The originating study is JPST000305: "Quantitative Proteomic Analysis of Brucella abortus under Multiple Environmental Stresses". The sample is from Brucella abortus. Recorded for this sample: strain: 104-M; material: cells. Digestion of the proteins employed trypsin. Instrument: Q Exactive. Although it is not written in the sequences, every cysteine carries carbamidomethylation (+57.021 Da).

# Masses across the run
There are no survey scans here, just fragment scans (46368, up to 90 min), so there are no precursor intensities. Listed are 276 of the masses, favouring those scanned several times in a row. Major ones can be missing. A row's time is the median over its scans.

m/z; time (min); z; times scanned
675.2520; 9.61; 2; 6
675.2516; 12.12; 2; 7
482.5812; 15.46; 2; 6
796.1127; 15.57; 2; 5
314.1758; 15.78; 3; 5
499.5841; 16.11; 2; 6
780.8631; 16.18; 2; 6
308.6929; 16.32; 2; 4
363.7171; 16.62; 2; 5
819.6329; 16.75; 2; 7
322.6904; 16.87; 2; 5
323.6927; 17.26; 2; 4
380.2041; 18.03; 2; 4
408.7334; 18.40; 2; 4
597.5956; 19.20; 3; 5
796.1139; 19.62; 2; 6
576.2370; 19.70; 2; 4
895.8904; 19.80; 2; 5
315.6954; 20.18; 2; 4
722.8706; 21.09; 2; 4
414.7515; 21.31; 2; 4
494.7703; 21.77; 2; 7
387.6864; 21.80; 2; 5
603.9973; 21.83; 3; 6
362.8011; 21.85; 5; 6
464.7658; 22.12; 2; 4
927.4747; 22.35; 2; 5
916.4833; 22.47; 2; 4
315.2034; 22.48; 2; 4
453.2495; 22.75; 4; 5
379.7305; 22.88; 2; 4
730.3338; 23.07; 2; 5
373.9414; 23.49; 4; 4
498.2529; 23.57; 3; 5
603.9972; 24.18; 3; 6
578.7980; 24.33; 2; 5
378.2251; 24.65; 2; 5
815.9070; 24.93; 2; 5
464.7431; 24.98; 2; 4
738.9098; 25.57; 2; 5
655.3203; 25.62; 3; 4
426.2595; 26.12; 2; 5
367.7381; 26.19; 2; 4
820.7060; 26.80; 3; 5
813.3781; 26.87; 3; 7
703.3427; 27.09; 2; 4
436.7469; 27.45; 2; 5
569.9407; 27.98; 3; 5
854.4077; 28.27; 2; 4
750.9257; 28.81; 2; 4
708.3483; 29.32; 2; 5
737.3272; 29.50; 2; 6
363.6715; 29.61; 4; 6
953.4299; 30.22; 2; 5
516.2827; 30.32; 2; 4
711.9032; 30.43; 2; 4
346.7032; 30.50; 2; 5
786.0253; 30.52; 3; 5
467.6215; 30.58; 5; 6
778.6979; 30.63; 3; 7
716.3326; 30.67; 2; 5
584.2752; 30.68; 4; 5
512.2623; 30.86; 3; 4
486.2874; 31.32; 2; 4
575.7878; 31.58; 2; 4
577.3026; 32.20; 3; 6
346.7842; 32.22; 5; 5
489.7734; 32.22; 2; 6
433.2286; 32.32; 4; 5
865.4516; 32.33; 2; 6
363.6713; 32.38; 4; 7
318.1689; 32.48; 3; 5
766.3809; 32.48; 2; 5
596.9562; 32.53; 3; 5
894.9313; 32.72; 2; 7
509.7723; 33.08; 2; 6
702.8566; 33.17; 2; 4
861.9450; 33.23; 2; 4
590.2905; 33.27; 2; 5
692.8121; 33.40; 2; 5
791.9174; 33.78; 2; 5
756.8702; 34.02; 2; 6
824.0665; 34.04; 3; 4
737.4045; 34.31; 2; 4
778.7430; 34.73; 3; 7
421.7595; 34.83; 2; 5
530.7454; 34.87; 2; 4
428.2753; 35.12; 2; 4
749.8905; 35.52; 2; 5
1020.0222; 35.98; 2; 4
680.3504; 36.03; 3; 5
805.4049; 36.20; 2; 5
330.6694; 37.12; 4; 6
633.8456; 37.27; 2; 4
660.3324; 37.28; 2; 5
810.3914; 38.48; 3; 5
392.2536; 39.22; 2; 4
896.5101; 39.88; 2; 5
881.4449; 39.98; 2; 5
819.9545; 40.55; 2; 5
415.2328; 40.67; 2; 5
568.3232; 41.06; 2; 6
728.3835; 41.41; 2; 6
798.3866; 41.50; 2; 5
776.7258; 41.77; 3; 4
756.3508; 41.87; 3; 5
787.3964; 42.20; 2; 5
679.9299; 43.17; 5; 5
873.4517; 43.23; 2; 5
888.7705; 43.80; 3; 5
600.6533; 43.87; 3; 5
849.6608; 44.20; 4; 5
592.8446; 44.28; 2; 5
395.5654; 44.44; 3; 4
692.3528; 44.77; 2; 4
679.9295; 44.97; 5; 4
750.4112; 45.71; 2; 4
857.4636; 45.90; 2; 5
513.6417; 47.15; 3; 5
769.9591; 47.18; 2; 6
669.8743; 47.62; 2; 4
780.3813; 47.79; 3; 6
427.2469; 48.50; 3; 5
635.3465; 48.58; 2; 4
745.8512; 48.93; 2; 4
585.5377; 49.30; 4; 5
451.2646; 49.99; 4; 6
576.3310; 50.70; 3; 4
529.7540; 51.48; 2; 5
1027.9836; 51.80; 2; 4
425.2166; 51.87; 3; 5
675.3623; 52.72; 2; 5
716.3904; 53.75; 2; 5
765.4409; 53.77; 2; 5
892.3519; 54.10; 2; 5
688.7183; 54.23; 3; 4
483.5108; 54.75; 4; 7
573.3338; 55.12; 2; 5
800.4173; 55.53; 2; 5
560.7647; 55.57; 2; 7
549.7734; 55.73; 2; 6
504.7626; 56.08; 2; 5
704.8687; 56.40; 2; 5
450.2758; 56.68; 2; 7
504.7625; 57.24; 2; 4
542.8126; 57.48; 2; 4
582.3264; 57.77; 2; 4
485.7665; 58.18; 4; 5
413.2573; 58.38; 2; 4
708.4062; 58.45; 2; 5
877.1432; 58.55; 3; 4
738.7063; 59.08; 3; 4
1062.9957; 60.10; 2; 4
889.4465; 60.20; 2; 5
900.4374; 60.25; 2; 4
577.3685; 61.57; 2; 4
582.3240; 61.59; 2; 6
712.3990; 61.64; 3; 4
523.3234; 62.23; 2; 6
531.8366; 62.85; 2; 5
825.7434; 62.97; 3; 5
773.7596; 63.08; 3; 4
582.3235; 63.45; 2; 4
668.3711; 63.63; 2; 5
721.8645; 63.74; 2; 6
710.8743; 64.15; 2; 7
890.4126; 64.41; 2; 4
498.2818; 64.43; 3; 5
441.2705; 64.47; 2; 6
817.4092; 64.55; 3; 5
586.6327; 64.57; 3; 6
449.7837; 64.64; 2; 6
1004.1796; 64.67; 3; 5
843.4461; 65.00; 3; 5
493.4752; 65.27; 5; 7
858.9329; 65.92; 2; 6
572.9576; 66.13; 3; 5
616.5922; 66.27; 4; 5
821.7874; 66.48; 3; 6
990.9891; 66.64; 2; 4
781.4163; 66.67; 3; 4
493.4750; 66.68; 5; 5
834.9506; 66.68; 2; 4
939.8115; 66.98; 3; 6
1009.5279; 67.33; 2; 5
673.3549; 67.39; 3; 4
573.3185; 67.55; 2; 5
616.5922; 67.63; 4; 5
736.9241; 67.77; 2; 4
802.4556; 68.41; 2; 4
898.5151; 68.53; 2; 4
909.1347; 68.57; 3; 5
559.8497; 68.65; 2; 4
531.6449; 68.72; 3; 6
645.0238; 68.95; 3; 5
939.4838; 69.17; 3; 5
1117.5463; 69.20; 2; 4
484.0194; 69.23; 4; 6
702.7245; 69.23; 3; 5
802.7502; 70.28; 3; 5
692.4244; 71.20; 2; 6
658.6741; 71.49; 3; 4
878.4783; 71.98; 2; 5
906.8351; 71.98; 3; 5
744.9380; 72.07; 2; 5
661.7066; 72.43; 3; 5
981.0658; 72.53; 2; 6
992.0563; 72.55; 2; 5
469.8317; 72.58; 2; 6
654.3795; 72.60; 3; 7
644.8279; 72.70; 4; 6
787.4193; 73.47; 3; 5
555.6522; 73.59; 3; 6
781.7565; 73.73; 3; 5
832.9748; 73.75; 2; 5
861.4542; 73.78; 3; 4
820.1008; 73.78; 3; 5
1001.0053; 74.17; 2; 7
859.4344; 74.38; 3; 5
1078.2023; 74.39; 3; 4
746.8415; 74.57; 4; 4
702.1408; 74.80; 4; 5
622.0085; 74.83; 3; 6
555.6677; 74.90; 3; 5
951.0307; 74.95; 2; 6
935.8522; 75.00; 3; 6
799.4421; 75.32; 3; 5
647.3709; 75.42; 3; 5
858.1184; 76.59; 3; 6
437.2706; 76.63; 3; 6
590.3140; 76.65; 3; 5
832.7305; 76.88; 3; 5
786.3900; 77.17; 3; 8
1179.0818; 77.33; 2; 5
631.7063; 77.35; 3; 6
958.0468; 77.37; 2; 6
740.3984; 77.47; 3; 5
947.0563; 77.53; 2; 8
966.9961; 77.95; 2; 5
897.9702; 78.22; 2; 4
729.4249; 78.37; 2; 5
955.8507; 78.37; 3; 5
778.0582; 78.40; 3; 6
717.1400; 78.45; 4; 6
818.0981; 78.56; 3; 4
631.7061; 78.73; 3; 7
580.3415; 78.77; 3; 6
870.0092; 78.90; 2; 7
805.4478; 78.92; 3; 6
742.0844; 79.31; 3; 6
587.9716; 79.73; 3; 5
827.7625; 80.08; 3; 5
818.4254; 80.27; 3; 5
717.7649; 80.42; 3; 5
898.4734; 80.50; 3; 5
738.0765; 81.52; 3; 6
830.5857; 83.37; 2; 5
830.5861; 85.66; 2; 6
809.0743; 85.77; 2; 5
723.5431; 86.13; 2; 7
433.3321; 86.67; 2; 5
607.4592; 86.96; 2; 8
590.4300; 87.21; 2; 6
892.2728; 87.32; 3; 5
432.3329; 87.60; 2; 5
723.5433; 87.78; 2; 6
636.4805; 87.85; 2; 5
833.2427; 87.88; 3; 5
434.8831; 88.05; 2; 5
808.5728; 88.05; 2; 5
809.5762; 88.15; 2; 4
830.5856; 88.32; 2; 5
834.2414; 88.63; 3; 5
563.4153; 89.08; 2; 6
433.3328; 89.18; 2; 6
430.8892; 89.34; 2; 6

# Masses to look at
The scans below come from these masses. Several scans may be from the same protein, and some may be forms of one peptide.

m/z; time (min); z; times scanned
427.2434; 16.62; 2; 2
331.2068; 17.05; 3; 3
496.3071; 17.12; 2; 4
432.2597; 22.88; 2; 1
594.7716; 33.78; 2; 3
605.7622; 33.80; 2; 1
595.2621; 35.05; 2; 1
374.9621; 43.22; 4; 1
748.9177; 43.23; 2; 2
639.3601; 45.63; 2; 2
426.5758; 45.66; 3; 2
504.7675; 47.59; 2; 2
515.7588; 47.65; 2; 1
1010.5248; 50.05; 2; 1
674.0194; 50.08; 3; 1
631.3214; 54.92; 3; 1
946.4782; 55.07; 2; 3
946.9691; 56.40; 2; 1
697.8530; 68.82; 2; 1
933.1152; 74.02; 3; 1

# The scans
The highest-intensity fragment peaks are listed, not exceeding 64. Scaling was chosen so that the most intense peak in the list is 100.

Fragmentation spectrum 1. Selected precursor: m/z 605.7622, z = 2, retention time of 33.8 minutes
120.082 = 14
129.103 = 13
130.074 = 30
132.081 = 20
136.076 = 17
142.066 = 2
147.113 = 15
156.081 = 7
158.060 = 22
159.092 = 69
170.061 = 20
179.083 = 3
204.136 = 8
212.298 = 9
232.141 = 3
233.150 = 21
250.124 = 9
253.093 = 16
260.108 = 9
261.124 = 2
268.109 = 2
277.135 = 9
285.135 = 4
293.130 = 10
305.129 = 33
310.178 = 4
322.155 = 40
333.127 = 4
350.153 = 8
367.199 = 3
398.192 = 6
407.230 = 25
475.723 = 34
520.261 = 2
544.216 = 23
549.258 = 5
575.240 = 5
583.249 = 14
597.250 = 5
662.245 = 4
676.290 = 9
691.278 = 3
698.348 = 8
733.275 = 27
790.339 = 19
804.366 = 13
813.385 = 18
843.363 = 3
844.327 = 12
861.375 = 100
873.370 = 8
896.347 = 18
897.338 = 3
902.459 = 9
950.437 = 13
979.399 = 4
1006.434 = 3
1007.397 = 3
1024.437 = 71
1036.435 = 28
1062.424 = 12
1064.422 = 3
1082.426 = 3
Annotation: y1-H2O at 129.103; immonium Y at 136.076; y1 at 147.113; immonium W at 159.092; y2 at 204.136; a2 at 322.155; b2 at 350.153; y3 at 367.199; y5 at 575.240; prec-NH3^2 at 597.250; y6 at 676.290; y7 at 790.339; y8-H2O at 843.363; b7 at 844.327; y8 at 861.375; a8 at 979.399; y9-H2O at 1006.434; b8 at 1007.397; y9 at 1024.437; b9 at 1064.422
Proposed sequence: WYANTGEYGK, carrying a sodium ion in place of a proton (+21.982 Da) at an undetermined site - probable

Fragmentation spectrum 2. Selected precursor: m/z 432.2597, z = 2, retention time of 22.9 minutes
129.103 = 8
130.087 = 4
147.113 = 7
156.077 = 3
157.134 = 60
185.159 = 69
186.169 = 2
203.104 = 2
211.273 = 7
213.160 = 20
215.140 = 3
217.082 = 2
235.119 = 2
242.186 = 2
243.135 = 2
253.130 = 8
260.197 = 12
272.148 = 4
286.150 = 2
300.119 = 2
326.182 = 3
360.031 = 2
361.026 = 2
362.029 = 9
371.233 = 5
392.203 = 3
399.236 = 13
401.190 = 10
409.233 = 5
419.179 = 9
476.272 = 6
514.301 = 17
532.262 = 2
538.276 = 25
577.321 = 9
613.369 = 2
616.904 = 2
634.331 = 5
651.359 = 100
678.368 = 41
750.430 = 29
Annotation: y1 at 156.077; b2 at 213.160; y2-H2O at 235.119; y2 at 253.130; y5^2 at 326.182; y3-NH3 at 392.203; IER internal at 399.236; y3 at 409.233; y4 at 538.276; y5-NH3 at 634.331; y5 at 651.359; y6 at 750.430
Proposed sequence: IVIERPH - confident

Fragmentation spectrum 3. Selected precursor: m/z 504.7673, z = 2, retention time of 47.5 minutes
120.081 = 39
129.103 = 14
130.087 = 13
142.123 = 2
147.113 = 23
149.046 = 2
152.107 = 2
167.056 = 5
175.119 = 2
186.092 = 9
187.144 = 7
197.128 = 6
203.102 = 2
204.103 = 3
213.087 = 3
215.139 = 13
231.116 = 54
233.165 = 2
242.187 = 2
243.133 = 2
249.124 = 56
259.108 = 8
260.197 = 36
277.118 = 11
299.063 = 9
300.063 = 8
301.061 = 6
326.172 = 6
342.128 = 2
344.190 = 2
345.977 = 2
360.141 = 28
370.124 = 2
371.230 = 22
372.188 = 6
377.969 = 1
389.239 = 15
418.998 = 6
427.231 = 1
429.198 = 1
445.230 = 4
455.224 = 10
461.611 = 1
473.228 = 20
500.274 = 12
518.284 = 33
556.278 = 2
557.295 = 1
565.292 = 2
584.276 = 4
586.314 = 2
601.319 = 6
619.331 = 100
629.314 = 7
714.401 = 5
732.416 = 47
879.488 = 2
Annotation: immonium F at 120.081; y1-H2O at 129.103; y1-NH3 at 130.087; y1 at 147.113; LT-CO internal at 187.144; LT-H2O internal at 197.128; LT internal at 215.139; y2-H2O at 242.187; EL internal at 243.133; a2 at 249.124; b2-H2O at 259.108; y2 at 260.197; b2 at 277.118; TEE-H2O internal at 342.128; TEE internal at 360.141; y3-H2O at 371.230; b3-H2O at 372.188; y3 at 389.239; LTEE internal at 473.228; y4-H2O at 500.274; y4 at 518.284; y5-H2O at 601.319; y5 at 619.331; y6-H2O at 714.401; y6 at 732.416; y7 at 879.488
Proposed sequence: EFLTEELK - confident

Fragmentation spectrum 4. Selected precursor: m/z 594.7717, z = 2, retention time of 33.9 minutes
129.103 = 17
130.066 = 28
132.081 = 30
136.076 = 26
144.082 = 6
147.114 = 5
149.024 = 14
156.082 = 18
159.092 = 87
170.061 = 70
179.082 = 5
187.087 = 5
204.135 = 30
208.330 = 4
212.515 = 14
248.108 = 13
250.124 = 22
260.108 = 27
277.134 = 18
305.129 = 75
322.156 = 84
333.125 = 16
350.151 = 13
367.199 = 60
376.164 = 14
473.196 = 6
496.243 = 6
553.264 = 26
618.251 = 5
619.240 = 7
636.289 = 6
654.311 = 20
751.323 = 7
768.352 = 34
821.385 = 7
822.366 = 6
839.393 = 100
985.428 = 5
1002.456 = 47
Against scan 1, the neutral mass is about 21.98 Da lighter. Shared peaks include that scan's b2, y1, y2 and y3. Shifted by that mass: that scan's y5 to 553.264, y6 to 654.311, y7 to 768.352, y8 to 839.393, y9 to 1002.456.
Annotation: y1-H2O at 129.103; immonium Y at 136.076; y1 at 147.114; immonium W at 159.092; y2 at 204.135; y5^2 at 277.134; a2 at 322.156; b2 at 350.151; y3 at 367.199; y7-NH3^2 at 376.164; y4 at 496.243; y5 at 553.264; y6 at 654.311; y7-NH3 at 751.323; y7 at 768.352; y8-H2O at 821.385; y8-NH3 at 822.366; y8 at 839.393; y9-NH3 at 985.428; y9 at 1002.456
Proposed sequence: WYANTGEYGK - confident

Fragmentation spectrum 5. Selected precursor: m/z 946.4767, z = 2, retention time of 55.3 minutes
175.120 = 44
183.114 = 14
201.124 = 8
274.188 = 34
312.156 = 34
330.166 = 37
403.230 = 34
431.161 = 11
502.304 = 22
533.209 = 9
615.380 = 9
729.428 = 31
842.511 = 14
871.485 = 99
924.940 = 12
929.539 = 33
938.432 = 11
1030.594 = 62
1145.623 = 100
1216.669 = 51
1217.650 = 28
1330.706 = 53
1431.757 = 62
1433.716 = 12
Annotation: y1 at 175.120; b2-H2O at 183.114; b2 at 201.124; y2 at 274.188; b3-H2O at 312.156; b3 at 330.166; y3 at 403.230; y4 at 502.304; y5 at 615.380; y6 at 729.428; y7 at 842.511; y8 at 929.539; y9 at 1030.594; y10 at 1145.623; y11 at 1216.669; y12 at 1330.706; y13 at 1431.757
Proposed sequence: LSEMTNADTSLNIVEVR - confident

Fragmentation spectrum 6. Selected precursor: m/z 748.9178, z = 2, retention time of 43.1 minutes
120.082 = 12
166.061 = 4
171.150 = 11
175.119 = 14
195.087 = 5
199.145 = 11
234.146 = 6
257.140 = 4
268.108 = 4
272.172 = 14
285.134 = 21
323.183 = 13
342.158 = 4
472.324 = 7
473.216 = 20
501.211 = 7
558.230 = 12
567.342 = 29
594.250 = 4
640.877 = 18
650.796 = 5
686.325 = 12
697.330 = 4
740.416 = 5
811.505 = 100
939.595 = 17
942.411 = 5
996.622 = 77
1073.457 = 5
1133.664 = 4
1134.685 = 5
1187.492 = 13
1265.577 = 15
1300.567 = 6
Annotation: immonium F at 120.082; y1 at 175.119; HG internal at 195.087; FH-CO internal at 257.140; FH internal at 285.134; HGK internal at 323.183; FHG internal at 342.158; y4 at 472.324; a4 at 473.216; b4 at 501.211; b5 at 558.230; y10^2 at 567.342; y11^2 at 640.877; b6 at 686.325; y7 at 811.505; y8 at 939.595; y9 at 996.622
Proposed sequence: TDFHGKPLELIAR - confident

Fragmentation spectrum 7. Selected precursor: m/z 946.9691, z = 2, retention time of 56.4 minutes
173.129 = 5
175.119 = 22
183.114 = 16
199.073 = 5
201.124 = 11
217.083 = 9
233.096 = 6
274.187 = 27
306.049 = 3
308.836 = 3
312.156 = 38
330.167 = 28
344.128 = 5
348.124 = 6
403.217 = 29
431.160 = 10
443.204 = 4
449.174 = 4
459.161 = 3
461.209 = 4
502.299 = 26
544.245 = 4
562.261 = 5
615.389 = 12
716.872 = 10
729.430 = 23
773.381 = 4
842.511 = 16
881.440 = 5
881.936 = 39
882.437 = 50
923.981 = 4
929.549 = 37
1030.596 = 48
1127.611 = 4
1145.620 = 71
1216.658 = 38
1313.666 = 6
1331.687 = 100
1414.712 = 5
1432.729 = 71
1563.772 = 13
Against scan 5, this peptide measures about 0.98 Da heavier. Recurring here: that scan's y4, y5, y6, y7, y8, y9, y10 and y11. Moved by the same mass: that scan's y12 to 1331.687, y13 to 1432.729.
Annotation: a2 at 173.129; y1 at 175.119; b2-H2O at 183.114; SE-H2O internal at 199.073; b2 at 201.124; SE internal at 217.083; MT internal at 233.096; y2 at 274.187; b3-H2O at 312.156; b3 at 330.167; SEM internal at 348.124; b4-H2O at 443.204; SEMT internal at 449.174; b4 at 461.209; y4 at 502.299; b5-H2O at 544.245; b5 at 562.261; y5 at 615.389; y13^2 at 716.872; y6 at 729.430; y14-H2O^2 at 773.381; y7 at 842.511; y8 at 929.549; y9 at 1030.596; y10-H2O at 1127.611; y10 at 1145.620; y11 at 1216.658; y12-H2O at 1313.666; y12 at 1331.687; y13-H2O at 1414.712; y13 at 1432.729; y14 at 1563.772
Proposed sequence: LSEMTN(+0.98)ADTSLNIVEVR - confident

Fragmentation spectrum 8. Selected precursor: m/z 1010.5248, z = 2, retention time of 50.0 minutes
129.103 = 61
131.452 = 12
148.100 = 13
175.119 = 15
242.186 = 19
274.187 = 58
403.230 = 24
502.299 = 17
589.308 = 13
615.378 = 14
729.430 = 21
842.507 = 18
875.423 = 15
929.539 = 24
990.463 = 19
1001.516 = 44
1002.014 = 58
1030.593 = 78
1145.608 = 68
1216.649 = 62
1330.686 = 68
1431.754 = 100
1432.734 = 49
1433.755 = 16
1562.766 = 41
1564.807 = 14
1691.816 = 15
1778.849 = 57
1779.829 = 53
Compared with scan 5, the neutral mass is about 128.10 Da heavier. The peaks in common include scan 5's y6, y7, y8, y9, y10, y11, y12 and y13.
Annotation: y1 at 175.119; b2 at 242.186; y2 at 274.187; y3 at 403.230; y4 at 502.299; b5 at 589.308; y5 at 615.378; y6 at 729.430; y7 at 842.507; b8 at 875.423; y8 at 929.539; b9 at 990.463; prec-H2O^2 at 1001.516; prec-NH3^2 at 1002.014; y9 at 1030.593; y10 at 1145.608; y11 at 1216.649; y12 at 1330.686; y13 at 1431.754; y14 at 1562.766; y15 at 1691.816; y16 at 1778.849
Proposed sequence: KLSEMTNADTSLNIVEVR - confident

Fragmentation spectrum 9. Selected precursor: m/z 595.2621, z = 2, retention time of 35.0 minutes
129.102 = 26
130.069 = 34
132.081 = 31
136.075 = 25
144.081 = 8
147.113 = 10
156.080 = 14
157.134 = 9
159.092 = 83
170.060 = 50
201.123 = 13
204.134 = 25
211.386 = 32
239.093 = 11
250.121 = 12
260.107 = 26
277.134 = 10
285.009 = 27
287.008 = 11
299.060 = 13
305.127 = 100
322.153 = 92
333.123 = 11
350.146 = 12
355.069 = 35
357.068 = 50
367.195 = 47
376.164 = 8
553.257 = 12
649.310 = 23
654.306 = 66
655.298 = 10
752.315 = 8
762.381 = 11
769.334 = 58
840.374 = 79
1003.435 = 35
Compared with scan 4, the neutral mass is about 0.98 Da heavier. The peaks in common include that scan's b2, y1, y2, y3, y5, y5^2 and y6. Moved by the same mass: that scan's y7 to 769.334, y8 to 840.374, y9 to 1003.435.
Annotation: y1-H2O at 129.102; immonium Y at 136.075; y1 at 147.113; immonium W at 159.092; y2 at 204.134; y5^2 at 277.134; a2 at 322.153; b2 at 350.146; y3 at 367.195; y7-H2O^2 at 376.164; y5 at 553.257; y6 at 654.306; y7-NH3 at 752.315; y7 at 769.334; y8 at 840.374; y9 at 1003.435
Proposed sequence: WYAN(+0.98)TGEYGK - confident

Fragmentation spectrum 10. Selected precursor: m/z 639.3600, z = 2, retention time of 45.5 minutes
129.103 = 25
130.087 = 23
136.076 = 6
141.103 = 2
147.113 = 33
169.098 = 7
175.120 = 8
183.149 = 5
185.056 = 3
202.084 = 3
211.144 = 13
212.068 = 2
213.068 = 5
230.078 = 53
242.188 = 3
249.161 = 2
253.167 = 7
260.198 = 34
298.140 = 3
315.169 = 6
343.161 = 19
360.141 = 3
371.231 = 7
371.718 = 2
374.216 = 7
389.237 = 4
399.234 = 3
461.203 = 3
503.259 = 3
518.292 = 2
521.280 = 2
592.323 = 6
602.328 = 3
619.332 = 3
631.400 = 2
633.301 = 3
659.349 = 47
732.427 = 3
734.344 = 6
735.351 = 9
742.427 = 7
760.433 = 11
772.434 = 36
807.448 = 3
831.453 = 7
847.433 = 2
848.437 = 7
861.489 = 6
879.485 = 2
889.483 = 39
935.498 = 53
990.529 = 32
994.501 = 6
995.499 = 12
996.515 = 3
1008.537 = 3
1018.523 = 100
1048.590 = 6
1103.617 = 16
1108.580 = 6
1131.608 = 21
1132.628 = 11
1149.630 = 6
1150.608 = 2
Against scan 3, the neutral mass is about 269.19 Da heavier. Recurring here: scan 3's y1, y2, y3, y4, y5, y6 and y7.
Annotation: y1-H2O at 129.103; y1-NH3 at 130.087; y1 at 147.113; y2-H2O at 242.188; b2-NH3 at 253.167; y2 at 260.198; TEE internal at 360.141; y3-H2O at 371.231; b6-H2O^2 at 371.718; y3 at 389.237; b3 at 399.234; y4 at 518.292; y5 at 619.332; y6 at 732.427; b6-H2O at 742.427; b6 at 760.433; y7-H2O at 861.489; y7 at 879.485; b7 at 889.483; y8-H2O at 990.529; y8 at 1008.537; b8 at 1018.523; a9 at 1103.617; b9 at 1131.608
Proposed sequence: IREFLTEELK - confident
Apparently also in the isolation window: DNIYLGVEAGAR (2+), giving y1 at 175.120; b2 at 230.078; b3 at 343.161; y4 at 374.216; y5 at 503.259; y6 at 602.328; y7 at 659.349; y8 at 772.434; y9 at 935.498

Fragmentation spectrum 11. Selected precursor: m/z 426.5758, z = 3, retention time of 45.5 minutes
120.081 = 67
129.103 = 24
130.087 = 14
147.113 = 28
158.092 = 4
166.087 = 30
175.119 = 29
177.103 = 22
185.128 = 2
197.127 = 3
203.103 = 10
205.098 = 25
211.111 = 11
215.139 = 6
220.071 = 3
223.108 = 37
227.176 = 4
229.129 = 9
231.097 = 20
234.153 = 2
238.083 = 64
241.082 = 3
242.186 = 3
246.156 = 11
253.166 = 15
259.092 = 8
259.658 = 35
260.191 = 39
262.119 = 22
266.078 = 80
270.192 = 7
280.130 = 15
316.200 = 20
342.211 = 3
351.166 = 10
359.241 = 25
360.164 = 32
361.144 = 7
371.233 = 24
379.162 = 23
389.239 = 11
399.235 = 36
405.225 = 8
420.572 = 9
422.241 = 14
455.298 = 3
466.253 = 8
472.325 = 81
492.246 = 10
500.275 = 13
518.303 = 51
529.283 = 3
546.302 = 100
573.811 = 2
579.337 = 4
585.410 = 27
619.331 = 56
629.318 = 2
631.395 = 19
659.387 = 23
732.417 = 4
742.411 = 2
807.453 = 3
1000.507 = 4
Same neutral mass as scan 10, at another charge and at about the same time. Recurring here: scan 10's b3, y1, y3, y5 and y6.
Annotation: immonium F at 120.081; y1-H2O at 129.103; y1-NH3 at 130.087; y1 at 147.113; y2-H2O at 242.186; b2-NH3 at 253.166; b2 at 270.192; y3 at 389.239; b3 at 399.235; prec-H2O^3 at 420.572; y4-H2O at 500.275; b4-NH3 at 529.283; b4 at 546.302; y9-H2O^2 at 573.811; y5 at 619.331; a5 at 631.395; b5 at 659.387; y6 at 732.417; b8-H2O at 1000.507
Proposed sequence: IREFLTEELK - confident

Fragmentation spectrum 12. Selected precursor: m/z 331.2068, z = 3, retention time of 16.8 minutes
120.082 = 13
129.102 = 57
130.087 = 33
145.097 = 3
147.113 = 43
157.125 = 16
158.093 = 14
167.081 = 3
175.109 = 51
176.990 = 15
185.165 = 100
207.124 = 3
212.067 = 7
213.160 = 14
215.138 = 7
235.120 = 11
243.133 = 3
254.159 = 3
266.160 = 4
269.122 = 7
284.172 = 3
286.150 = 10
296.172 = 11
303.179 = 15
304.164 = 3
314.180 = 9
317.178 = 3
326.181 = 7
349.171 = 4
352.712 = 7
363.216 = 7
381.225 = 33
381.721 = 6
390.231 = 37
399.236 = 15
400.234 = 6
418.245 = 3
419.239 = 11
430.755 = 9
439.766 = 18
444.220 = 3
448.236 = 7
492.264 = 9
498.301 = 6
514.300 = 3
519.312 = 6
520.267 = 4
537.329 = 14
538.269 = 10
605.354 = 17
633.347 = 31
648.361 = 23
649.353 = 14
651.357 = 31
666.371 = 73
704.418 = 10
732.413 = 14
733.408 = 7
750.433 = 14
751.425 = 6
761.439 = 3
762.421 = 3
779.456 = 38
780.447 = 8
Against scan 2, the neutral mass is about 128.09 Da heavier. The peaks in common include scan 2's b2. Shifted by that mass: scan 2's y1 to 284.172 (y2 here), y2 to 381.225 (y3 here), y3 to 537.329 (y4 here), y4 to 666.371 (y5 here), y5 to 779.456 (y6 here).
Annotation: y1-H2O at 129.102; y1-NH3 at 130.087; y1 at 147.113; a2 at 185.165; PH-CO internal at 207.124; b2 at 213.160; IE-CO internal at 215.138; PH internal at 235.120; IE internal at 243.133; y2-H2O at 266.160; y2 at 284.172; ER internal at 286.150; y3-H2O at 363.216; y3 at 381.225; y6-NH3^2 at 381.721; y6^2 at 390.231; IER internal at 399.236; y7-H2O^2 at 430.755; y7^2 at 439.766; ERPH internal at 520.267; y4 at 537.329; y5-H2O at 648.361; y5 at 666.371; y6-H2O at 761.439; y6-NH3 at 762.421; y6 at 779.456
Proposed sequence: IVIERPHK - confident

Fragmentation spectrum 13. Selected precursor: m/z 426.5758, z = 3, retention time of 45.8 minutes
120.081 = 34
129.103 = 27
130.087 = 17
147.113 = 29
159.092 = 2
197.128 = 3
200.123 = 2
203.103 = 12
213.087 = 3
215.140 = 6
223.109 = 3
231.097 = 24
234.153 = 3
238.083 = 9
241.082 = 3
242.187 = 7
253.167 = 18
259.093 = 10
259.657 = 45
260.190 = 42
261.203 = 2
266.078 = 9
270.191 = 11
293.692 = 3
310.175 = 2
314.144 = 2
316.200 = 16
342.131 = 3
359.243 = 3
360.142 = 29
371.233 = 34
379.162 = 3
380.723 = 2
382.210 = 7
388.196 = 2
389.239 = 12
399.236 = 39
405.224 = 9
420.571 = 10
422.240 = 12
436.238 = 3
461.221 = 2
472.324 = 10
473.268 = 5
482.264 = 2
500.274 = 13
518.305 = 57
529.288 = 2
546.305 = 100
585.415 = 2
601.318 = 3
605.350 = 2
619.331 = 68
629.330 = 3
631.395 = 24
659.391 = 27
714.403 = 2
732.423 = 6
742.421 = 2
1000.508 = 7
Same precursor as scan 11 and at about the same time. Shared peaks include scan 11's b2, b3, b4, b5, y1, y3, y5 and y6.
Annotation: immonium F at 120.081; y1-H2O at 129.103; y1-NH3 at 130.087; y1 at 147.113; LT-H2O internal at 197.128; b3^2 at 200.123; TE-CO internal at 203.103; TE-H2O internal at 213.087; LT internal at 215.140; TE internal at 231.097; EE-H2O internal at 241.082; y2-H2O at 242.187; b2-NH3 at 253.167; EE internal at 259.093; b2 at 270.191; TEE-H2O internal at 342.131; TEE internal at 360.142; y3-H2O at 371.233; b6^2 at 380.723; b3-NH3 at 382.210; y3 at 389.239; b3 at 399.236; prec-H2O^3 at 420.571; b7-H2O^2 at 436.238; y4-H2O at 500.274; b4 at 546.305; y5-H2O at 601.318; y5 at 619.331; a5 at 631.395; b5 at 659.391; y6-H2O at 714.403; y6 at 732.423; b6-H2O at 742.421; b8-H2O at 1000.508
Proposed sequence: IREFLTEELK - confident

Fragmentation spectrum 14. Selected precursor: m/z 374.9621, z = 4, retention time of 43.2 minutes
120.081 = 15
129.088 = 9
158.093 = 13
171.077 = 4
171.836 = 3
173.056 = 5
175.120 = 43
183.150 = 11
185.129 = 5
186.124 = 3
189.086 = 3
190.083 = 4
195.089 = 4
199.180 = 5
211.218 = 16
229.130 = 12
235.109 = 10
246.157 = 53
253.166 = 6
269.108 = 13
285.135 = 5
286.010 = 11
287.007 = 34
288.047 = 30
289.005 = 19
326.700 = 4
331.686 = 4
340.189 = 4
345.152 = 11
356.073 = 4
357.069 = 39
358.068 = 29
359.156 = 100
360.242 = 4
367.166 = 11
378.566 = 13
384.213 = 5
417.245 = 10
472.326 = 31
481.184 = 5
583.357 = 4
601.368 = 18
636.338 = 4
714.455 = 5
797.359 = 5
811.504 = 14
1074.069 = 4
Same neutral mass as scan 6, in a different charge state and at about the same time. The peaks in common include that scan's y1, y4 and y7.
Annotation: immonium F at 120.081; y1-NH3 at 158.093; y1 at 175.120; a2 at 189.086; y2-NH3 at 229.130; y2 at 246.157; PLE internal at 340.189; y10^3 at 378.566; y4 at 472.326; y5-H2O at 583.357; y5 at 601.368; y6 at 714.455; y7 at 811.504
Proposed sequence: TDFHGKPLELIAR - confident

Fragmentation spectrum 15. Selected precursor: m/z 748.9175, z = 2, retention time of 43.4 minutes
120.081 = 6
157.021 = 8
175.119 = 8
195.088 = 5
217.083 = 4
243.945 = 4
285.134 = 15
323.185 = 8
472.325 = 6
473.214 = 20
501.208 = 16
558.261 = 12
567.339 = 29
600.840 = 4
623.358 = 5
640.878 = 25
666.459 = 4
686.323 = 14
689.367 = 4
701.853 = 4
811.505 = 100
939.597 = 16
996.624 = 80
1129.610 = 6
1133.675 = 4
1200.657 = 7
The same precursor as scan 6 and at about the same time. The peaks in common include scan 6's b6, y1, y4, y7, y8, y9, y10^2 and y11^2.
Annotation: immonium F at 120.081; y1 at 175.119; HG internal at 195.088; b2 at 217.083; FH internal at 285.134; HGK internal at 323.185; y4 at 472.325; a4 at 473.214; b4 at 501.208; y10^2 at 567.339; y11^2 at 640.878; b6 at 686.323; y7 at 811.505; y8 at 939.597; y9 at 996.624; y10 at 1133.675
Proposed sequence: TDFHGKPLELIAR - confident

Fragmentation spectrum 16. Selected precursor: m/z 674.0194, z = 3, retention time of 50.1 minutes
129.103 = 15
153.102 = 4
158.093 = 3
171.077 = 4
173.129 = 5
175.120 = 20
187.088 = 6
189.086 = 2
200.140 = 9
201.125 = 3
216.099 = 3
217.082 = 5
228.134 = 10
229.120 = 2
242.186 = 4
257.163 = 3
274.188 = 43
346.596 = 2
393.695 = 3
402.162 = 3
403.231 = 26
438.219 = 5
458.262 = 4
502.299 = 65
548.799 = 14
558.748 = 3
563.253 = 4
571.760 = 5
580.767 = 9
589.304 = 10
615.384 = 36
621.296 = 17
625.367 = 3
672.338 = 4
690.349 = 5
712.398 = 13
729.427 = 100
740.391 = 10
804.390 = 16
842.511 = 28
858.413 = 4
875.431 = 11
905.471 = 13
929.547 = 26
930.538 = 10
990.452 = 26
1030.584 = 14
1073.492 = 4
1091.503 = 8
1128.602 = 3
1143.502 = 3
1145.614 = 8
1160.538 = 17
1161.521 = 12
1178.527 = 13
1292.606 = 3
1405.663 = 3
The same neutral mass as scan 8, at another charge and at about the same time. Recurring here: scan 8's y3, y4, y5, y6, y7, y8, y9 and y10.
Annotation: y1-NH3 at 158.093; TS-H2O internal at 171.077; LS-CO internal at 173.129; y1 at 175.120; TS internal at 189.086; LN-CO internal at 200.140; LS internal at 201.125; TN internal at 216.099; SE internal at 217.082; LN internal at 228.134; VE internal at 229.120; b2 at 242.186; y2-NH3 at 257.163; y2 at 274.188; b7-H2O^2 at 393.695; TNAD internal at 402.162; y3 at 403.231; b8^2 at 438.219; b4 at 458.262; y4 at 502.299; b11-H2O^2 at 580.767; b5 at 589.304; y5 at 615.384; b6-H2O at 672.338; b6 at 690.349; y6-NH3 at 712.398; y6 at 729.427; b7 at 804.390; y7 at 842.511; b8-NH3 at 858.413; b8 at 875.431; y8 at 929.547; b9 at 990.452; y9 at 1030.584; b10-H2O at 1073.492; b10 at 1091.503; y10-NH3 at 1128.602; y10 at 1145.614; b11-H2O at 1160.538; b11-NH3 at 1161.521; b11 at 1178.527; b13 at 1405.663
Proposed sequence: KLSEMTNADTSLNIVEVR - confident

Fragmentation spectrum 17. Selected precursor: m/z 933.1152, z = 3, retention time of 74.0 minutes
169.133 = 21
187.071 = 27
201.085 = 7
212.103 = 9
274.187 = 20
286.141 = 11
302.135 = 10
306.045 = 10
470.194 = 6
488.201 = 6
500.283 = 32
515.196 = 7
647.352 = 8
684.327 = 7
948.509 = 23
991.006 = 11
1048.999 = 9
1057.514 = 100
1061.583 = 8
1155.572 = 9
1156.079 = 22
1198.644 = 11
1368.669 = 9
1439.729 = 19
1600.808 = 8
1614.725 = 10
Annotation: b2 at 187.071; PN internal at 212.103; y2 at 274.187; b3 at 286.141; VSD internal at 302.135; b5-H2O at 470.194; b5 at 488.201; y4 at 500.283; PNMGD internal at 515.196; y5 at 647.352; b7 at 684.327; y8 at 948.509; y18-NH3^2 at 1048.999; y18^2 at 1057.514; y9 at 1061.583; y20^2 at 1155.572; y20^2+i at 1156.079; y10 at 1198.644
Proposed sequence: GEVSDPVPNMGDWTNHLSTLFPEVR - probable

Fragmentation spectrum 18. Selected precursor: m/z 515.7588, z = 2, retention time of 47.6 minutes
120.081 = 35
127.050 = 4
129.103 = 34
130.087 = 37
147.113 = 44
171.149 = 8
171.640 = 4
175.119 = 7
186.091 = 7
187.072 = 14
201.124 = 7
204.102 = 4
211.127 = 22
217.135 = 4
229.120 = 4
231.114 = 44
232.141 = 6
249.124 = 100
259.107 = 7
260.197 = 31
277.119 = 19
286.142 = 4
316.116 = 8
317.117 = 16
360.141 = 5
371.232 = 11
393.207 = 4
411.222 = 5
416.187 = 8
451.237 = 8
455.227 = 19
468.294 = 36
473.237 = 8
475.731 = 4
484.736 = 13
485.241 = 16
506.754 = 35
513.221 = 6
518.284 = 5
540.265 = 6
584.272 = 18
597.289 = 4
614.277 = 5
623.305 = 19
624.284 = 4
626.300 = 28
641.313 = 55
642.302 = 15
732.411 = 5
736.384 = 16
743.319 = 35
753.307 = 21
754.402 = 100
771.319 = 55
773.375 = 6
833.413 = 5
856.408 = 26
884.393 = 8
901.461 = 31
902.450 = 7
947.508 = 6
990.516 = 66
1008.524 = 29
Compared with scan 3, this peptide measures about 21.98 Da heavier. Recurring here: that scan's b2, y1 and y2. Moved by the same mass: that scan's y3 to 411.222, y4 to 540.265, y5 to 641.313, y6 to 754.402, y7 to 901.461.
Annotation: immonium F at 120.081; y1-H2O at 129.103; y1-NH3 at 130.087; y1 at 147.113; a2 at 249.124; b2-H2O at 259.107; y2 at 260.197; b2 at 277.119; y3-H2O at 393.207; y3 at 411.222; y7^2 at 451.237; b4-H2O at 473.237; prec-H2O^2 at 506.754; y4 at 540.265; y5-H2O at 623.305; y5-NH3 at 624.284; y5 at 641.313; y6-H2O at 736.384; a6 at 743.319; b6-H2O at 753.307; y6 at 754.402; b6 at 771.319; y7 at 901.461
Proposed sequence: EFLTEELK plus a sodium ion in place of a proton (+21.982 Da), site not determined - probable

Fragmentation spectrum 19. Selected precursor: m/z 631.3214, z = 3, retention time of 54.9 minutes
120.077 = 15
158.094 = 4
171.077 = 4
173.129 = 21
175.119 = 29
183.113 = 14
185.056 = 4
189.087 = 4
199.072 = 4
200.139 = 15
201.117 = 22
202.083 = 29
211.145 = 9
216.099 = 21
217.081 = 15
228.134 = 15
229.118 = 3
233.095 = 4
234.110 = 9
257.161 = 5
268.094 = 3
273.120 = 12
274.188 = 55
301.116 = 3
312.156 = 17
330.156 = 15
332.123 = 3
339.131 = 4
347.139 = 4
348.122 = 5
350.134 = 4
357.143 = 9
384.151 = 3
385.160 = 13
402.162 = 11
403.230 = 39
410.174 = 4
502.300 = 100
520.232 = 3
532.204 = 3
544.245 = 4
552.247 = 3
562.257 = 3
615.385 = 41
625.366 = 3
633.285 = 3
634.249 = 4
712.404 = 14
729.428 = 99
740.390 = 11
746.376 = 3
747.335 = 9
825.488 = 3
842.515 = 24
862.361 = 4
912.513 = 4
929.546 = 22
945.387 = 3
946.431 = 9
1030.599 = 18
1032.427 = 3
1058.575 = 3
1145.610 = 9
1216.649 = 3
The same neutral mass as scan 5, at another charge and at about the same time. Shared peaks include that scan's y4, y5, y6, y7, y8, y9, y10 and y11.
Annotation: y1-NH3 at 158.094; TS-H2O internal at 171.077; a2 at 173.129; y1 at 175.119; b2-H2O at 183.113; TS internal at 189.087; SE-H2O internal at 199.072; LN-CO internal at 200.139; TN internal at 216.099; SE internal at 217.081; LN internal at 228.134; VE internal at 229.118; MT internal at 233.095; y2-NH3 at 257.161; y2 at 274.188; NAD internal at 301.116; b3-H2O at 312.156; MTN internal at 347.139; SEM internal at 348.122; TNAD internal at 402.162; y3 at 403.230; y4 at 502.300; b5-H2O at 544.245; b5 at 562.257; y5 at 615.385; y6-NH3 at 712.404; y6 at 729.428; b7 at 747.335; y7-NH3 at 825.488; y7 at 842.515; b8 at 862.361; y8-NH3 at 912.513; y8 at 929.546; b9-H2O at 945.387; y9 at 1030.599; b10-H2O at 1032.427; y10 at 1145.610; y11 at 1216.649
Proposed sequence: LSEMTNADTSLNIVEVR - confident

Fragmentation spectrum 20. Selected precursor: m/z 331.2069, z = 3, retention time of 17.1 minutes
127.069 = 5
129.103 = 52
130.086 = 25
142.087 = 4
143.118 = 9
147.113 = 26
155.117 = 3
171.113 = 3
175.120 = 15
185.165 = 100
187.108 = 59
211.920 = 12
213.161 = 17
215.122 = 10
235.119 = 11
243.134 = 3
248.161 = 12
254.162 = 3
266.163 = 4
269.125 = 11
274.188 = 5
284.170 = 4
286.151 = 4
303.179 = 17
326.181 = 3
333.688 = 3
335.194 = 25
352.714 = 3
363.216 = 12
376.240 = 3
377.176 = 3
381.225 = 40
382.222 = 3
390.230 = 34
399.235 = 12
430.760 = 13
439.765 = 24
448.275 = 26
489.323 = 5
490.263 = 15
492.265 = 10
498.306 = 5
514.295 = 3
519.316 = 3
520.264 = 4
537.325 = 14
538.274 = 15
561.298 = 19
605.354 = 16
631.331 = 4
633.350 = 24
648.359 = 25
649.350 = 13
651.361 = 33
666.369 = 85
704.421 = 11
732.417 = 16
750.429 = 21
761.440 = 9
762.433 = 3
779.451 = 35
The same precursor as scan 12 and at about the same time. Shared peaks include scan 12's y1, y2, y3, y4, y5, y6, y6^2 and y7^2.
Annotation: y1-H2O at 129.103; y1-NH3 at 130.086; y1 at 147.113; a2 at 185.165; b2 at 213.161; PH internal at 235.119; IE internal at 243.134; RP internal at 254.162; y2-H2O at 266.163; y2 at 284.170; ER internal at 286.151; y5^2 at 333.688; y3-H2O at 363.216; y3 at 381.225; y6^2 at 390.230; IER internal at 399.235; y7-H2O^2 at 430.760; y7^2 at 439.765; VIER internal at 498.306; y4-H2O at 519.316; ERPH internal at 520.264; y4 at 537.325; y5-H2O at 648.359; y5 at 666.369; y6-H2O at 761.440; y6-NH3 at 762.433; y6 at 779.451
Proposed sequence: IVIERPHK - confident

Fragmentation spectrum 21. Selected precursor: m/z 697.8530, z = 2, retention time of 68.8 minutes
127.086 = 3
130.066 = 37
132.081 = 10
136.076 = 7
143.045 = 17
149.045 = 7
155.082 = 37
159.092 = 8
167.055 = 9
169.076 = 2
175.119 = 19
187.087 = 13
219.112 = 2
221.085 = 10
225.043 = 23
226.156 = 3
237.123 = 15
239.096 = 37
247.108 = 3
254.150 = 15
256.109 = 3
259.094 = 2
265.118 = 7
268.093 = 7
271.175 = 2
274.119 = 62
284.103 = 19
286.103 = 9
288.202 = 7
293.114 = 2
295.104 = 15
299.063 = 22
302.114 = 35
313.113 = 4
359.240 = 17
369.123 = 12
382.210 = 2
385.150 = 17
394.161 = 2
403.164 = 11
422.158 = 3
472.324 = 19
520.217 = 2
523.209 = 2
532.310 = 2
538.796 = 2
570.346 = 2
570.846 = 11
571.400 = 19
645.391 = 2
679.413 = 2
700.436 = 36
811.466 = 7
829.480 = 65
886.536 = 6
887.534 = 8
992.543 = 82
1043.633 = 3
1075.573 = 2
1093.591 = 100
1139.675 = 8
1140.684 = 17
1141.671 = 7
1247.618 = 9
Annotation: immonium Y at 136.076; immonium W at 159.092; y1 at 175.119; TY-CO internal at 237.123; TY-H2O internal at 247.108; EE internal at 259.094; TY internal at 265.118; y2-NH3 at 271.175; a2 at 274.119; b2-H2O at 284.103; y2 at 288.202; YE internal at 293.114; b2 at 302.114; y3 at 359.240; b3-H2O at 385.150; TYE internal at 394.161; b3 at 403.164; YEE internal at 422.158; y4 at 472.324; y6 at 700.436; y7-H2O at 811.466; y7 at 829.480; y8 at 992.543; y9-H2O at 1075.573; y9 at 1093.591
Proposed sequence: DWTYEEVLALR - confident

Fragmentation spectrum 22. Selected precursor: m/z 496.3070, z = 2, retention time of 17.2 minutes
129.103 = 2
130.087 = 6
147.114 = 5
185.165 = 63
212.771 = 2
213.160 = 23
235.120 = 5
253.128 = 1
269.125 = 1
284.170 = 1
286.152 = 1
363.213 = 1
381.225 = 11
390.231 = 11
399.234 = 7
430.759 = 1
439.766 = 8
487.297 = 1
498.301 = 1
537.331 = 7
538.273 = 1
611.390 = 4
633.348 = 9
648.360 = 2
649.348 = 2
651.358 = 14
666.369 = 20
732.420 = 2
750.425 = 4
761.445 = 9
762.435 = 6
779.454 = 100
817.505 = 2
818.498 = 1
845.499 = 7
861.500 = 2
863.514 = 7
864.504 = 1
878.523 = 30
Same neutral mass as scan 20, at another charge and at about the same time. The peaks in common include that scan's y1, y2, y3, y4, y5, y6, y6^2 and y7^2.
Annotation: y1-H2O at 129.103; y1-NH3 at 130.087; y1 at 147.114; a2 at 185.165; b2 at 213.160; PH internal at 235.120; y2 at 284.170; ER internal at 286.152; y3-H2O at 363.213; y3 at 381.225; y6^2 at 390.231; IER internal at 399.234; y7-H2O^2 at 430.759; y7^2 at 439.766; prec-H2O^2 at 487.297; y4 at 537.331; b5 at 611.390; y5-H2O at 648.360; y5-NH3 at 649.348; y5 at 666.369; y6-H2O at 761.445; y6-NH3 at 762.435; y6 at 779.454; a7 at 817.505; b7 at 845.499; y7-NH3 at 861.500; y7 at 878.523
Proposed sequence: IVIERPHK - confident

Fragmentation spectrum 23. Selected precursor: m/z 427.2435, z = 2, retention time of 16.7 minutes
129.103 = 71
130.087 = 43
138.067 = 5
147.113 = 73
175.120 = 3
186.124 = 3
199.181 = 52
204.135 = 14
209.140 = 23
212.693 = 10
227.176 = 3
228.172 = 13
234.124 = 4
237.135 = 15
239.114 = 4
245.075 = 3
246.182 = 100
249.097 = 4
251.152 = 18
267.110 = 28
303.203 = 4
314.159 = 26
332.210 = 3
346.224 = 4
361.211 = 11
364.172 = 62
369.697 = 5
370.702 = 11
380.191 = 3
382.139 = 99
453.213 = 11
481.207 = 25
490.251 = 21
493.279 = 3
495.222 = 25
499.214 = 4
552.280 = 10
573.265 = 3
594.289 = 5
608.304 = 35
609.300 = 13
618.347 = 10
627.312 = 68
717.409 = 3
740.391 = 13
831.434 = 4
Annotation: y1-H2O at 129.103; y1-NH3 at 130.087; y1 at 147.113; a2 at 199.181; b2 at 227.176; y2-H2O at 228.172; HE-CO internal at 239.114; y2 at 246.182; HE-H2O internal at 249.097; LH internal at 251.152; HE internal at 267.110; y5^2 at 314.159; b3-H2O at 346.224; y3 at 361.211; y6^2 at 370.702; LHE internal at 380.191; HED internal at 382.139; HEDV internal at 481.207; y4 at 490.251; b4 at 493.279; LHED internal at 495.222; b5 at 608.304; y5-H2O at 609.300; y5 at 627.312; y6 at 740.391
Proposed sequence: LLHEDVK - confident

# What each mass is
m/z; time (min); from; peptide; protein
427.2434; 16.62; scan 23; LLHEDVK; rpsC
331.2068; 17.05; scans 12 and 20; IVIERPHK; rpsC
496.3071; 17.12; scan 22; IVIERPHK; rpsC
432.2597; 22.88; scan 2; IVIERPH; rpsC
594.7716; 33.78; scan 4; WYANTGEYGK; rpsC
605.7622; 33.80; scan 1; WYANTGEYGK with a sodium ion in place of a proton (+21.982 Da); the site is not settled; rpsC
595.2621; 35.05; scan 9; WYAN(+0.98)TGEYGK; rpsC
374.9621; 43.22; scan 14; TDFHGKPLELIAR; Glutamate--cysteine ligase (Q578P3)
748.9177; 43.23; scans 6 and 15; TDFHGKPLELIAR; Glutamate--cysteine ligase (Q578P3)
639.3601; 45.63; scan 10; IREFLTEELK; rpsC
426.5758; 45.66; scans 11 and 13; IREFLTEELK; rpsC
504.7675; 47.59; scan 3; EFLTEELK; rpsC
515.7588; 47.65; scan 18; EFLTEELK and a sodium ion in place of a proton (+21.982 Da), position not fixed by the fragments; rpsC
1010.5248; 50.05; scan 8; KLSEMTNADTSLNIVEVR; rpsC
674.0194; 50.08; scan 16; KLSEMTNADTSLNIVEVR; rpsC
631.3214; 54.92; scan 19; LSEMTNADTSLNIVEVR; rpsC
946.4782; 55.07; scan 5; LSEMTNADTSLNIVEVR; rpsC
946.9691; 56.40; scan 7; LSEMTN(+0.98)ADTSLNIVEVR; rpsC
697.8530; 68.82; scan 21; DWTYEEVLALR; Glutamate--cysteine ligase (Q578P3)
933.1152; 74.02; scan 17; GEVSDPVPNMGDWTNHLSTLFPEVR; Glutamate--cysteine ligase (Q578P3)

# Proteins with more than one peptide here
- Scans 1, 2, 3, 4, 5, 7, 8, 9, 10, 11, 12, 13, 16, 18, 19, 20, 22 and 23: 8 peptides of Small ribosomal subunit protein uS3 (rpsC, Q57CR4). These scans cover residues 22-48, 55-62 and 90-107 of its 236 residues.
- Scans 6, 14, 15, 17 and 21: 3 peptides of Glutamate--cysteine ligase (BruAb2_0469, Q578P3). These scans cover residues 292-316, 360-370 and 380-392 of its 457 residues.